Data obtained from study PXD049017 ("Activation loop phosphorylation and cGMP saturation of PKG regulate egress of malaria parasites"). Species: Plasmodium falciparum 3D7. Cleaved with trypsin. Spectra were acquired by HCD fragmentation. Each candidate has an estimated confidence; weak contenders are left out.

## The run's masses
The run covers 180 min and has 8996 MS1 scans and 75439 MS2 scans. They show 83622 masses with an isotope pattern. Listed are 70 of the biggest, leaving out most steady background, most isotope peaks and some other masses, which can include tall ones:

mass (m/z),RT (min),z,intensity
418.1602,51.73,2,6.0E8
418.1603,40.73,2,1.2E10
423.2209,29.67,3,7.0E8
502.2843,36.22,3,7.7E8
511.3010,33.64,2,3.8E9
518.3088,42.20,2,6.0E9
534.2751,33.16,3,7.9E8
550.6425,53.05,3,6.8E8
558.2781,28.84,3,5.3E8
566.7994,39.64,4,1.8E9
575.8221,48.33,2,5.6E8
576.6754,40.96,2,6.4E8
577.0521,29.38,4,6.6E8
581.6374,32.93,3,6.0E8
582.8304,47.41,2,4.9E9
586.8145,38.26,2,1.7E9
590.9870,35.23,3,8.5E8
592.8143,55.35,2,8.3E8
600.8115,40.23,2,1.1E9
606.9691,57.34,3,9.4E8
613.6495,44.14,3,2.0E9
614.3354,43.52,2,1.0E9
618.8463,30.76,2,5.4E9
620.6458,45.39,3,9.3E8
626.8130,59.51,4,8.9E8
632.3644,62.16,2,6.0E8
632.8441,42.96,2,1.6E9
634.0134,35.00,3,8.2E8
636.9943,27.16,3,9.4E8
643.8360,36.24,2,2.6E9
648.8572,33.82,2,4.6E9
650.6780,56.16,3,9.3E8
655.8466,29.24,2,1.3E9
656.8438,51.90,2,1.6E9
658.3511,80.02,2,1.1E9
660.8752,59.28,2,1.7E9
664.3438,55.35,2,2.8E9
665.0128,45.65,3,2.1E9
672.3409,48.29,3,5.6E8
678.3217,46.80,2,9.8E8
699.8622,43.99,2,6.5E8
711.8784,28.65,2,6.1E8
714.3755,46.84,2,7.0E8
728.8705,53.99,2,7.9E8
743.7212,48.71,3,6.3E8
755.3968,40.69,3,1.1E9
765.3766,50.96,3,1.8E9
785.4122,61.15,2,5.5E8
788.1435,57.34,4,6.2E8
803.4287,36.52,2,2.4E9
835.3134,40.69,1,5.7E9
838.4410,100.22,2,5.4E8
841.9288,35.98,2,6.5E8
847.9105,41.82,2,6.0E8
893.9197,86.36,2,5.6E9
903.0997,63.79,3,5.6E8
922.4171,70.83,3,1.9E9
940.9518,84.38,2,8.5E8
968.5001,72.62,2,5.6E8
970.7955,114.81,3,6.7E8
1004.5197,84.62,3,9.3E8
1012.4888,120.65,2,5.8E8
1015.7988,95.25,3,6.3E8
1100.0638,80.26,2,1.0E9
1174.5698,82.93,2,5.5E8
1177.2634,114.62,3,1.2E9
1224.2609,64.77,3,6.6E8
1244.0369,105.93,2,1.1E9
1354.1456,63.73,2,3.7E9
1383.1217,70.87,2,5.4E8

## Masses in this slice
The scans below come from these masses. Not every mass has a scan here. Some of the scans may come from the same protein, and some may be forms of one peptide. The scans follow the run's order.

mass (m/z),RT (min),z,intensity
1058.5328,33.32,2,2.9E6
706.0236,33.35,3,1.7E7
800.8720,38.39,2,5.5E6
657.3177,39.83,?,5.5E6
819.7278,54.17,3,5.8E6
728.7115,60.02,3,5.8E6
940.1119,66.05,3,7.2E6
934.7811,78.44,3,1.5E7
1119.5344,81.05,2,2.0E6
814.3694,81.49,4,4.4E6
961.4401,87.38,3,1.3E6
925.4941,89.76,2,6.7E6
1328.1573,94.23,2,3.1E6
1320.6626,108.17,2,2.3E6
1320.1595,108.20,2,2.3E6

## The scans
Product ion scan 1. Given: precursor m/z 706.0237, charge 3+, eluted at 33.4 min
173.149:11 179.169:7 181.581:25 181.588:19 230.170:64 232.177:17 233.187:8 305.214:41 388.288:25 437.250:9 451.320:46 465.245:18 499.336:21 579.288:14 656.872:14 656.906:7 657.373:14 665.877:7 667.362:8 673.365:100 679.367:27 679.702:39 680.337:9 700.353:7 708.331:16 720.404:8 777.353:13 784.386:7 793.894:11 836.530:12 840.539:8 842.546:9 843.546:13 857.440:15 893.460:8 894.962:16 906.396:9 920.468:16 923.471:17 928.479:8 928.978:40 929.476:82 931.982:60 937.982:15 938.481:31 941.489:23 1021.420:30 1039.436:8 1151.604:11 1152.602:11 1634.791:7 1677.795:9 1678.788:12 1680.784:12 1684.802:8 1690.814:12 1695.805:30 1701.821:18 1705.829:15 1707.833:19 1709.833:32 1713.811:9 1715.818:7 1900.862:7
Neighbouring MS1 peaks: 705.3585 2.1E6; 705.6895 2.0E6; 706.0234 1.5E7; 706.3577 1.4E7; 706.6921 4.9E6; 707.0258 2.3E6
Labelled peaks: 451.32 y1, 499.34 y3(2+), 465.25 b1, 579.29 b2, 708.33 b3, 720.40 y7-98(2+), 1634.79 y8-17, 777.35 b4-98, 906.40 b5-98, 1021.42 b6-98, 784.39 b8-98(2+), 437.25 a1, 680.34 a3, 673.37 precursor-98(3+), 700.35 precursor-17(3+), 305.21 intact tag
Proposed peptides:
  (tmtpro)-C(cam)NES(ph)EDNK(tmtpro)K(tmtpro): 99%
Source protein: Uncharacterized protein (PF3D7_0910200, Q8I350)

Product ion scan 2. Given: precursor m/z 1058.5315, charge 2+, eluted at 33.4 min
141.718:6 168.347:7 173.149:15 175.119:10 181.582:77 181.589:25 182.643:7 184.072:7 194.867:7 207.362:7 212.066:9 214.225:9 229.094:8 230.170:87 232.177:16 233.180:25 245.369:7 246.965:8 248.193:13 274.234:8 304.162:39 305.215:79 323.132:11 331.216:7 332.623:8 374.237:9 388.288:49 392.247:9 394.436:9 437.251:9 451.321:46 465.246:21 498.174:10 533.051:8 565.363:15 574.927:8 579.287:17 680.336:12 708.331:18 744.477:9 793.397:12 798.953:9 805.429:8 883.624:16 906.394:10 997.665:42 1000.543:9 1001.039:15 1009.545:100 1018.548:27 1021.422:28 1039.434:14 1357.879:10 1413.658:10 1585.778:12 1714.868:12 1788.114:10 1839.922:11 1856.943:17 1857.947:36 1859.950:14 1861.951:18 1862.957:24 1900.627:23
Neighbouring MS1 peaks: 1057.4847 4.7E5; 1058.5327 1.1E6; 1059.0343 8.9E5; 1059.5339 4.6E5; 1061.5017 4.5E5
Same neutral mass as scan 1, in a different charge state and at about the same time. Shared peaks include scan 1's b1, b2, b3 and y1.
Labelled peaks: 451.32 y1, 883.62 y2, 997.67 y3, 465.25 b1, 579.29 b2, 708.33 b3, 906.39 b5-98, 1021.42 b6-98, 437.25 a1, 680.34 a3, 1009.55 precursor-98(2+), 305.22 intact tag
Proposed peptides:
  (tmtpro)-C(cam)NES(ph)EDNK(tmtpro)K(tmtpro): 99%
Source protein: Uncharacterized protein (PF3D7_0910200, Q8I350)

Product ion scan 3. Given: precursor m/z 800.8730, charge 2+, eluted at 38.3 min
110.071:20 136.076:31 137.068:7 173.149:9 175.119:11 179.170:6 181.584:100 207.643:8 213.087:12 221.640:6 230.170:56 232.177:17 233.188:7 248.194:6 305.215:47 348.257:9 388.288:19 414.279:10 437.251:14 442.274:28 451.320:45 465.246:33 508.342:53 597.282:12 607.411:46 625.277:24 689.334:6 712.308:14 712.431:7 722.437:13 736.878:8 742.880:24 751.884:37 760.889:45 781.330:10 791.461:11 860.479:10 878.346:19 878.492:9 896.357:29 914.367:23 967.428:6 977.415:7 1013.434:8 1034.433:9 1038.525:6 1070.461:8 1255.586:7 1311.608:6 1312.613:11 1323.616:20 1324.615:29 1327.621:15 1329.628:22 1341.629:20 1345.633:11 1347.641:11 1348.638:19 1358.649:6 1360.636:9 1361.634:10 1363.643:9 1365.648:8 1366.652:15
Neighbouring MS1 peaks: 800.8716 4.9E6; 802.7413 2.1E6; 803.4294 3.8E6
Labelled peaks: 451.32 y1, 508.34 y2, 607.41 y3, 722.44 y4, 465.25 b1, 625.28 b2, 712.31 b3, 791.46 y5-98, 878.49 y6-98, 1038.53 y7-98, 781.33 b4-98, 896.36 b5-98, 437.25 a1, 597.28 a2, 751.88 precursor-98(2+), 305.22 intact tag
Proposed peptides:
  (tmtpro)-C(cam)C(cam)SS(ph)DVGK(tmtpro): 99%
Source protein: Threonylcarbamoyladenosine tRNA methylthiotransferase (PF3D7_0622200, C6KT59)

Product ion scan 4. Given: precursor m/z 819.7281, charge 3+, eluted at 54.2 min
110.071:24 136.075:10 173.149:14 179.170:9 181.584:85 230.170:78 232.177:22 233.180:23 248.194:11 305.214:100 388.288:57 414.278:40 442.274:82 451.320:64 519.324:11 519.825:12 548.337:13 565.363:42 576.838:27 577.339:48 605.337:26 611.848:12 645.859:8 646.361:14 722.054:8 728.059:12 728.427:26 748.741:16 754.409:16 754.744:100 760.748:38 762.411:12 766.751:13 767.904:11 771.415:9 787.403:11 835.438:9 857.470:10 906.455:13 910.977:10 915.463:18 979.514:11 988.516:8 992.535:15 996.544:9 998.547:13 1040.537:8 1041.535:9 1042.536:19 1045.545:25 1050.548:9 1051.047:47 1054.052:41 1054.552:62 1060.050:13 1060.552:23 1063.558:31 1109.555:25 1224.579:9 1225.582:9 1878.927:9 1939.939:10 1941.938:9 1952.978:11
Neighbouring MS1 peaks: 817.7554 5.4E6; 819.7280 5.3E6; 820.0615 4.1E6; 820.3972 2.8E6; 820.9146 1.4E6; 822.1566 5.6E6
Labelled peaks: 451.32 y1, 565.36 y2, 728.43 y3, 857.47 y4, 442.27 b1, 605.34 b2, 519.32 b3(2+), 576.84 b4(2+), 548.34 y2-17, 1040.54 y6-98, 414.28 a1, 577.34 a2, 110.07 immonium H, 136.08 immonium Y, 305.21 intact tag, 519.83 b3(2+) M+1, 1041.54 y6-98 M+1
Proposed peptides:
  (tmtpro)-HYK(tmtpro)DS(ph)S(ph)NEYNK(tmtpro): 99%
Source protein: Uncharacterized protein (PF3D7_0910200, Q8I350)

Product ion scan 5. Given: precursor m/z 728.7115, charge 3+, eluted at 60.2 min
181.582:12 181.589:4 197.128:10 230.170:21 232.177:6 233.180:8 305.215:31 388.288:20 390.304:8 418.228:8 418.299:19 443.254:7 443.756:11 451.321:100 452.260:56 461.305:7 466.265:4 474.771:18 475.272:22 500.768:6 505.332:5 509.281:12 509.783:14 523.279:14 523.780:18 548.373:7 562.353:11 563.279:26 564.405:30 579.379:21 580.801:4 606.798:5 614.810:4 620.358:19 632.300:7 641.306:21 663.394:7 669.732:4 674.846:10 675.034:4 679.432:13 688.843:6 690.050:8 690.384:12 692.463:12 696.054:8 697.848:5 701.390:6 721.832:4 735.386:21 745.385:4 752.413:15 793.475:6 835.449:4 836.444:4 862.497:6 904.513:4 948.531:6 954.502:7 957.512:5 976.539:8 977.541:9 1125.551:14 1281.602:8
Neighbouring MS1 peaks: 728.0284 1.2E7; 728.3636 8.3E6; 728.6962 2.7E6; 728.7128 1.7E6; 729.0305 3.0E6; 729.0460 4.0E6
Labelled peaks: 451.32 y1, 579.38 y2, 692.46 y3, 1125.55 b6, 563.28 b6(2+), 606.80 b7(2+), 701.39 b3-17, 1281.60 b8-98, 641.31 b8-98(2+), 697.85 b9-98(2+), 696.05 precursor-98(3+), 305.22 intact tag
Proposed peptides:
  (tmtpro)-REQYEDSS(ph)IIQK(tmtpro): 90%
  (tmtpro)-REQYEDS(ph)SIIQK(tmtpro): 5%
Too few site-determining ions to place the modification firmly.
Source protein: Uncharacterized protein (PF3D7_0910200, Q8I350)

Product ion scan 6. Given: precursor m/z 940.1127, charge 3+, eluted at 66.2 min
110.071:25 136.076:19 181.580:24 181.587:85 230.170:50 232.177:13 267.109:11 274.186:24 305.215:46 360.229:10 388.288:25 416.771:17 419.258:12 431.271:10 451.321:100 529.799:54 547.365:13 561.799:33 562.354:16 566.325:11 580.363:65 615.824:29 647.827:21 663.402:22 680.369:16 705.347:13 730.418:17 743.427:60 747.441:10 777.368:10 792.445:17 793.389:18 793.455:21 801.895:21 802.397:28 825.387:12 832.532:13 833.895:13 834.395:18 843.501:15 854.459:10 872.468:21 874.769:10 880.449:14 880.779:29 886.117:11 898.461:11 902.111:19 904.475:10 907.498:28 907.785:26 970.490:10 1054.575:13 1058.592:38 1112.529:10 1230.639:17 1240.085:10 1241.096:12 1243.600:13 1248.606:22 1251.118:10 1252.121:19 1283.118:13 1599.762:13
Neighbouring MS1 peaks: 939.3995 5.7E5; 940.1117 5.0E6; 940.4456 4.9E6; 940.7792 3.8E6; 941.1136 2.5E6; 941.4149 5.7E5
Labelled peaks: 451.32 y1, 580.36 y2, 743.43 y3, 872.47 y4, 747.44 b4, 561.80 b7(2+), 647.83 b9(2+), 833.90 b13(2+), 562.35 y2-18, 854.46 y4-18, 1054.58 y6-98, 730.42 b4-17, 843.50 b5-17, 1058.59 b7-64, 1230.64 b9-64, 825.39 b13-17(2+), 547.37 a2, 136.08 immonium Y, 305.22 intact tag, 834.40 b13(2+) M+1
Proposed peptides:
  (tmtpro)-RNATLM(ox)DGDNSGNLS(ph)EYEK(tmtpro): 90%
Source protein: Uncharacterized protein (PF3D7_0910200, Q8I350)

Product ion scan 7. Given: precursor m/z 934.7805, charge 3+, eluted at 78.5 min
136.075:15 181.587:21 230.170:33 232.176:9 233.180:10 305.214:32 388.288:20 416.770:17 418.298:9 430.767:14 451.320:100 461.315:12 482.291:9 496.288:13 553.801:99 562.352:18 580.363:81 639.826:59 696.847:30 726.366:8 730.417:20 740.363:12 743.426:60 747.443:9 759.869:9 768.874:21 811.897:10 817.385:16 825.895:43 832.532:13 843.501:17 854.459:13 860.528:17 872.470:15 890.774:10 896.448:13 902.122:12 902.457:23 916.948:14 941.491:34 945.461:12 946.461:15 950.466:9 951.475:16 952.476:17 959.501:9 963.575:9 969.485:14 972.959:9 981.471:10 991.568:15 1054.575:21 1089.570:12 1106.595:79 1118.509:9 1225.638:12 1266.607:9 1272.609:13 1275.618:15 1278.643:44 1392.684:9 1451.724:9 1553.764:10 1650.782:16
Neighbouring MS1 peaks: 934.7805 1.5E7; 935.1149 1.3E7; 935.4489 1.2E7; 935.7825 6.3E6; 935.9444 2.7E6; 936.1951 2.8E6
Against scan 6, this peptide measures about 16.00 Da lighter. Recurring here: that scan's b4, y1, y2, y3 and y4. Shifted by that mass, divided by the ion's charge: scan 6's b7(2+) to 553.80, b9(2+) to 639.83, b13(2+) to 825.90.
Labelled peaks: 451.32 y1, 580.36 y2, 743.43 y3, 872.47 y4, 461.32 b1, 747.44 b4, 860.53 b5, 430.77 b5(2+), 991.57 b6, 496.29 b6(2+), 1106.60 b7, 553.80 b7(2+), 1278.64 b9, 639.83 b9(2+), 1392.68 b10, 696.85 b10(2+), 740.36 b11(2+), 768.87 b12(2+), 1650.78 b13, 825.90 b13(2+), 562.35 y2-18, 854.46 y4-18, 941.49 y5-98, 1054.58 y6-98, 1225.64 y8-98, 730.42 b4-17, 843.50 b5-17, 1089.57 b7-17, 759.87 b12-18(2+), 817.39 b13-17(2+), 916.95 b15-98(2+), 981.47 b16-98(2+), 832.53 a5, 963.58 a6, 902.12 precursor-98(3+), 136.08 immonium Y, 305.21 intact tag, 902.46 precursor-98(3+) M+1
Proposed peptides:
  (tmtpro)-RNATLMDGDNSGNLS(ph)EYEK(tmtpro): 99%
Source protein: Uncharacterized protein (PF3D7_0910200, Q8I350)

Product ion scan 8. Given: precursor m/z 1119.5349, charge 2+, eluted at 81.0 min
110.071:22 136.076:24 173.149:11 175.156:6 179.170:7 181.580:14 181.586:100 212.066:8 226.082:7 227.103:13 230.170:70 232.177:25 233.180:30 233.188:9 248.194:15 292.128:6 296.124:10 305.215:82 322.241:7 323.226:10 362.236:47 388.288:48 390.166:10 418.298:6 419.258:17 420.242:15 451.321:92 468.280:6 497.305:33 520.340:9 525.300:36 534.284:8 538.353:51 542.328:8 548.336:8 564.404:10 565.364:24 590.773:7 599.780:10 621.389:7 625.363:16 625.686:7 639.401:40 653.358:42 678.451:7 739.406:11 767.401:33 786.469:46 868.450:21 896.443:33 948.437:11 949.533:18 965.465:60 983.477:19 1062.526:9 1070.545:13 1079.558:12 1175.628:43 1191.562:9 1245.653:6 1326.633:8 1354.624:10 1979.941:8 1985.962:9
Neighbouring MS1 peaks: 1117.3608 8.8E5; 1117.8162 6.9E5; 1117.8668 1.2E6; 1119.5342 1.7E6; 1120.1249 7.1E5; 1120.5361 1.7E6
Labelled peaks: 451.32 y1, 538.35 y2, 639.40 y3, 786.47 y4, 949.53 y5, 1175.63 y7, 362.24 b1, 525.30 b2, 653.36 b3, 767.40 b4, 896.44 b5, 520.34 y2-18, 621.39 y3-18, 965.47 b6-98, 1062.53 b7-98, 1191.56 b8-98, 1354.62 b9-98, 497.31 a2, 625.36 a3, 739.41 a4, 868.45 a5, 1070.55 precursor-98(2+), 227.10 internal PE, 292.13 internal YQ, 390.17 internal PEY, 136.08 immonium Y, 305.22 intact tag
Proposed peptides:
  (tmtpro)-GYQNES(ph)PEYFTSK(tmtpro): 99%
Source protein: Threonylcarbamoyladenosine tRNA methylthiotransferase (PF3D7_0622200, C6KT59)

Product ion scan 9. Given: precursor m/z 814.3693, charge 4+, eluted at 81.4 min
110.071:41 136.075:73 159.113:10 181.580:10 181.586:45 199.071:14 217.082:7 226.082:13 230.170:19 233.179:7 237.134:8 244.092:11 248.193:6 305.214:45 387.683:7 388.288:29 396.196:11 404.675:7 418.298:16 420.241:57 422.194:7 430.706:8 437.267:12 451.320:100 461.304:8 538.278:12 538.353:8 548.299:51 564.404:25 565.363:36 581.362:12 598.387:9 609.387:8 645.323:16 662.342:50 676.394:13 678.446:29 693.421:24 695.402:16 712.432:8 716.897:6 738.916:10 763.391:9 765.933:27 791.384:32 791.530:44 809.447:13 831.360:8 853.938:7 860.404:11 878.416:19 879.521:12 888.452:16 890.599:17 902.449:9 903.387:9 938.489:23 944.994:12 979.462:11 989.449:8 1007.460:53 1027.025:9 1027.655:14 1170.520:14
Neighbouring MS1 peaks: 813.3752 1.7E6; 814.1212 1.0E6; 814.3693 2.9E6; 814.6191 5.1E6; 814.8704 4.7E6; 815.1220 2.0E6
Labelled peaks: 451.32 y1, 564.40 y2, 678.45 y3, 791.53 y4, 890.60 y5, 1027.66 y6, 420.24 b1, 548.30 b2, 662.34 b3, 791.38 b4, 878.42 b5, 1007.46 b6, 1170.52 b7, 695.40 y9-18(2+), 738.92 y10-98(2+), 853.94 y12-98(2+), 860.40 b5-18, 989.45 b6-18, 763.39 a4, 979.46 a6, 199.07 internal ES-18, 217.08 internal ES, 226.08 internal NE-18, 237.13 internal HV, 244.09 internal NE, 110.07 immonium H, 136.08 immonium Y, 305.21 intact tag
Proposed peptides:
  (tmtpro)-DQNESEYLS(ph)DDS(ph)DQHHVLNLK(tmtpro): 98%
Source protein: Uncharacterized protein (PF3D7_0910200, Q8I350)

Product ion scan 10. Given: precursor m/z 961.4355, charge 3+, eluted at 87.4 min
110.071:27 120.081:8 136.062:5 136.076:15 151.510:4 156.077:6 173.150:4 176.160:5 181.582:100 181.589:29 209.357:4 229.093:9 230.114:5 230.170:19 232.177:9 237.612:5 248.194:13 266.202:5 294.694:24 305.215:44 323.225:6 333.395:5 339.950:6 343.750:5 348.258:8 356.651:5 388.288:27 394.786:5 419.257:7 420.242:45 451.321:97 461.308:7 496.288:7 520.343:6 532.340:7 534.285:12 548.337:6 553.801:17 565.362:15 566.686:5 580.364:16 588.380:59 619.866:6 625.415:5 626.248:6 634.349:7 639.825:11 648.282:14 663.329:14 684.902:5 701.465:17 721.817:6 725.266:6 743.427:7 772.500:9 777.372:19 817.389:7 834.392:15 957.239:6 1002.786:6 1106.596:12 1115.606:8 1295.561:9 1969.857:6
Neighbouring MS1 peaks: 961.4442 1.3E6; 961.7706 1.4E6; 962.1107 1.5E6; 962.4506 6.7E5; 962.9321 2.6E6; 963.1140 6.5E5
Against scan 7, the neutral mass is about 79.97 Da heavier. Recurring here: scan 7's b6(2+), b7, b7(2+), b9(2+), y1, y2 and y3.
Labelled peaks: 451.32 y1, 580.36 y2, 743.43 y3, 496.29 b6(2+), 1106.60 b7, 553.80 b7(2+), 639.83 b9(2+), 136.08 immonium Y, 305.22 intact tag
Proposed peptides:
  (tmtpro)-RNATLMDGDNS(ph)GNLS(ph)EYEK(tmtpro): 85%
Source protein: Uncharacterized protein (PF3D7_0910200, Q8I350)

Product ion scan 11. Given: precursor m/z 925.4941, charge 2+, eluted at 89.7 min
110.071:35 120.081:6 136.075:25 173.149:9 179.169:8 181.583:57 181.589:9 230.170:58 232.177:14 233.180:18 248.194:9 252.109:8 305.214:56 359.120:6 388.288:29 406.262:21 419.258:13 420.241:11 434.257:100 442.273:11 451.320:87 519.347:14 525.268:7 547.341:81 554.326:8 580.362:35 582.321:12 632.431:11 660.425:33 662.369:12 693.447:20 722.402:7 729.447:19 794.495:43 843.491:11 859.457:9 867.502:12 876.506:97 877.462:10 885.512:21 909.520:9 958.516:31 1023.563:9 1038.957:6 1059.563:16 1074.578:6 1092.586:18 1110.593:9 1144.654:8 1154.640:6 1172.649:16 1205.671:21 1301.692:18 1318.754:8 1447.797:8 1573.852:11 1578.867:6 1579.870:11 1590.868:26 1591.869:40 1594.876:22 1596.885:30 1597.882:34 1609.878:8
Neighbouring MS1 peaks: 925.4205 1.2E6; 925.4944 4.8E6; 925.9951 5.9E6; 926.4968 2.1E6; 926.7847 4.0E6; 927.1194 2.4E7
Labelled peaks: 451.32 y1, 580.36 y2, 693.45 y3, 794.50 y4, 909.52 y5, 1023.56 y6, 434.26 b1, 547.34 b2, 660.43 b3, 1092.59 y7-98, 1205.67 y8-98, 1318.75 y9-98, 729.45 b4-98, 843.49 b5-98, 958.52 b6-98, 1059.56 b7-98, 1172.65 b8-98, 1301.69 b9-98, 406.26 a1, 519.35 a2, 632.43 a3, 876.51 precursor-98(2+), 305.21 intact tag
Proposed peptides:
  (tmtpro)-ELIS(ph)NDTLEK(tmtpro): 99%
Source protein: Uncharacterized protein (PF3D7_0910200, Q8I350)

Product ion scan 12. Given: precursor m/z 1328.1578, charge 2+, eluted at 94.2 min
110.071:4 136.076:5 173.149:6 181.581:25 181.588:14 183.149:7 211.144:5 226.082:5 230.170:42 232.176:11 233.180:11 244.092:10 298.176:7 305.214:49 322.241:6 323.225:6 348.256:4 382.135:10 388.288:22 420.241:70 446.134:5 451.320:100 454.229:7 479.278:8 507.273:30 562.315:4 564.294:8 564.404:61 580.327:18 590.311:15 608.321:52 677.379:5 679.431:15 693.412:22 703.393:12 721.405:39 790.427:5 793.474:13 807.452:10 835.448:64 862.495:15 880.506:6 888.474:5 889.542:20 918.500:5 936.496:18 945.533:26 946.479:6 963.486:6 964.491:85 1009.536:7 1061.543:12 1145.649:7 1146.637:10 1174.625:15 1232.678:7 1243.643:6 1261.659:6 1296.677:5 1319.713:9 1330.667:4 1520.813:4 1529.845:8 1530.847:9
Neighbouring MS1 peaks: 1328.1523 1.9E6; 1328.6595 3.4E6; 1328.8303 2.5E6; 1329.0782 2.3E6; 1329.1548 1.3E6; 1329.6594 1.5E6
Labelled peaks: 451.32 y1, 564.40 y2, 679.43 y3, 793.47 y4, 420.24 b1, 507.27 b2, 608.32 b3, 721.41 b4, 835.45 b5, 964.49 b6, 1061.54 b7, 1174.63 b8, 1261.66 b9, 862.50 y5-98, 1009.54 y6-98, 1296.68 y9-98, 590.31 b3-18, 703.39 b4-18, 946.48 b6-18, 1243.64 b9-18, 479.28 a2, 580.33 a3, 693.41 a4, 807.45 a5, 936.50 a6, 1146.64 a8, 183.15 internal PI-28, 211.14 internal PI, 226.08 internal NE-18, 244.09 internal NE, 298.18 internal PIS, 454.23 internal LNEP, 305.21 intact tag
Proposed peptides:
  (tmtpro)-DSTLNEPISSSLM(ox)S(ph)NDIK(tmtpro): 60%
  (tmtpro)-DSTLNEPISSS(ph)LM(ox)SNDIK(tmtpro): 20%
  (tmtpro)-DSTLNEPISS(ph)SLM(ox)SNDIK(tmtpro): 15%
Too few site-determining ions to place the modification firmly.
Source protein: Uncharacterized protein (PF3D7_0910200, Q8I350)

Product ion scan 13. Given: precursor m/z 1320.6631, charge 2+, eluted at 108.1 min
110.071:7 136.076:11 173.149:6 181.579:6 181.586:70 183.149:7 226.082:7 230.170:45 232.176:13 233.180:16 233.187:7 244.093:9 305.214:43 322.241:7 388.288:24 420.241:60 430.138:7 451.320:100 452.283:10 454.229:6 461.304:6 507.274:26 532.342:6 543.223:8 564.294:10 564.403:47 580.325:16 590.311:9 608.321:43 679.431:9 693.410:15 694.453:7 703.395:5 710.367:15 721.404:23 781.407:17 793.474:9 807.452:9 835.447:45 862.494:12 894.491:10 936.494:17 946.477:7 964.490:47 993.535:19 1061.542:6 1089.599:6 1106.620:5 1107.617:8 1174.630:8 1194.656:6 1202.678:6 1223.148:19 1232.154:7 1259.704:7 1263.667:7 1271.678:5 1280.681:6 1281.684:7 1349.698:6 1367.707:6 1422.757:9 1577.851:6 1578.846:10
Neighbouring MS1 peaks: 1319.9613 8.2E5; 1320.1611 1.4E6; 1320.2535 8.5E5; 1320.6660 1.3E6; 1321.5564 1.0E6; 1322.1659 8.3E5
Labelled peaks: 451.32 y1, 564.40 y2, 679.43 y3, 793.47 y4, 420.24 b1, 507.27 b2, 608.32 b3, 721.40 b4, 835.45 b5, 964.49 b6, 1061.54 b7, 1174.63 b8, 862.49 y5-98, 993.54 y6-98, 1106.62 y7-98, 1280.68 y9-98, 1367.71 y10-98, 1577.85 y12-98, 590.31 b3-18, 703.40 b4-18, 946.48 b6-18, 580.33 a3, 693.41 a4, 807.45 a5, 936.49 a6, 226.08 internal NE-18, 244.09 internal NE, 454.23 internal LNEP, 305.21 intact tag, 1107.62 y7-98 M+1, 1281.68 y9-98 M+1, 1578.85 y12-98 M+1
Proposed peptides:
  (tmtpro)-DSTLNEPISSSLMS(ph)NDIK(tmtpro) with an M+1 precursor: 99%
Source protein: Uncharacterized protein (PF3D7_0910200, Q8I350)

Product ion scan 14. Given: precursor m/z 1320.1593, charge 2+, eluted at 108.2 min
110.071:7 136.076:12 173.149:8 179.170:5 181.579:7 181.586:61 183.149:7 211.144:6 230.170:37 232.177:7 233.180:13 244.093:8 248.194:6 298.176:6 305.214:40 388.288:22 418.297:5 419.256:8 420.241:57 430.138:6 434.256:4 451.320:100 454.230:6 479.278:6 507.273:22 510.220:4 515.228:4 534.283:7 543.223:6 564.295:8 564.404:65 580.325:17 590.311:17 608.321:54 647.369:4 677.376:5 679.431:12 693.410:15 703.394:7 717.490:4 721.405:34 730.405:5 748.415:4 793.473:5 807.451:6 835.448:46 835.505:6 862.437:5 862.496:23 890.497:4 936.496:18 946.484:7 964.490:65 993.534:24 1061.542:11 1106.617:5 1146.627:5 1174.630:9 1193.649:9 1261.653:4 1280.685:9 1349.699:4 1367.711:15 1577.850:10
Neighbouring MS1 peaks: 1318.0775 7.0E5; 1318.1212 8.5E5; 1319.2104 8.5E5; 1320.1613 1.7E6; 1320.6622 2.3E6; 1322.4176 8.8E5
Labelled peaks: 451.32 y1, 564.40 y2, 679.43 y3, 793.47 y4, 420.24 b1, 507.27 b2, 608.32 b3, 721.41 b4, 835.45 b5, 964.49 b6, 1061.54 b7, 1174.63 b8, 1261.65 b9, 862.50 y5-98, 993.53 y6-98, 1106.62 y7-98, 1193.65 y8-98, 1280.69 y9-98, 1367.71 y10-98, 1577.85 y12-98, 590.31 b3-18, 703.39 b4-18, 946.48 b6-18, 479.28 a2, 580.33 a3, 693.41 a4, 807.45 a5, 936.50 a6, 1146.63 a8, 183.15 internal PI-28, 211.14 internal PI, 244.09 internal NE, 298.18 internal PIS, 454.23 internal LNEP, 305.21 intact tag
Proposed peptides:
  (tmtpro)-DSTLNEPISSSLMS(ph)NDIK(tmtpro): 99%
Source protein: Uncharacterized protein (PF3D7_0910200, Q8I350)

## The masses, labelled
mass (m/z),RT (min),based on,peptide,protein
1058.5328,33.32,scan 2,(tmtpro)-C(cam)NES(ph)EDNK(tmtpro)K(tmtpro),Uncharacterized protein (Q8I350)
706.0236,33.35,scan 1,(tmtpro)-C(cam)NES(ph)EDNK(tmtpro)K(tmtpro),Uncharacterized protein (Q8I350)
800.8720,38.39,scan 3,(tmtpro)-C(cam)C(cam)SS(ph)DVGK(tmtpro),Threonylcarbamoyladenosine tRNA methylthiotransferase (C6KT59)
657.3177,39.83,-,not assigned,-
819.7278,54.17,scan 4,(tmtpro)-HYK(tmtpro)DS(ph)S(ph)NEYNK(tmtpro),Uncharacterized protein (Q8I350)
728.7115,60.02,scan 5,(tmtpro)-REQYEDSS(ph)IIQK(tmtpro) (site uncertain),Uncharacterized protein (Q8I350)
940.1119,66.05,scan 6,(tmtpro)-RNATLM(ox)DGDNSGNLS(ph)EYEK(tmtpro),Uncharacterized protein (Q8I350)
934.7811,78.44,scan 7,(tmtpro)-RNATLMDGDNSGNLS(ph)EYEK(tmtpro),Uncharacterized protein (Q8I350)
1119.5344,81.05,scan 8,(tmtpro)-GYQNES(ph)PEYFTSK(tmtpro),Threonylcarbamoyladenosine tRNA methylthiotransferase (C6KT59)
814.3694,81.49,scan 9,(tmtpro)-DQNESEYLS(ph)DDS(ph)DQHHVLNLK(tmtpro),Uncharacterized protein (Q8I350)
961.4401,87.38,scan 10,(tmtpro)-RNATLMDGDNS(ph)GNLS(ph)EYEK(tmtpro),Uncharacterized protein (Q8I350)
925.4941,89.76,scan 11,(tmtpro)-ELIS(ph)NDTLEK(tmtpro),Uncharacterized protein (Q8I350)
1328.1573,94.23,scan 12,(tmtpro)-DSTLNEPISSSLM(ox)S(ph)NDIK(tmtpro) (site uncertain),Uncharacterized protein (Q8I350)
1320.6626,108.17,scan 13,(tmtpro)-DSTLNEPISSSLMS(ph)NDIK(tmtpro) with an M+1 precursor,Uncharacterized protein (Q8I350)
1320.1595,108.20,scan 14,(tmtpro)-DSTLNEPISSSLMS(ph)NDIK(tmtpro),Uncharacterized protein (Q8I350)

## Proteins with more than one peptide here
- Scans 1, 2, 4, 5, 6, 7, 9, 10, 11, 12, 13 and 14: 7 peptides of Uncharacterized protein (PF3D7_0910200, Q8I350). These scans cover residues 43-60, 394-403, 932-942, 2060-2080, 2348-2366, 2685-2693 and 2863-2874 of its 3069 residues.
- Scans 3 and 8: 2 peptides of Threonylcarbamoyladenosine tRNA methylthiotransferase (PF3D7_0622200, C6KT59). These scans cover residues 352-364 and 410-417 of its 860 residues.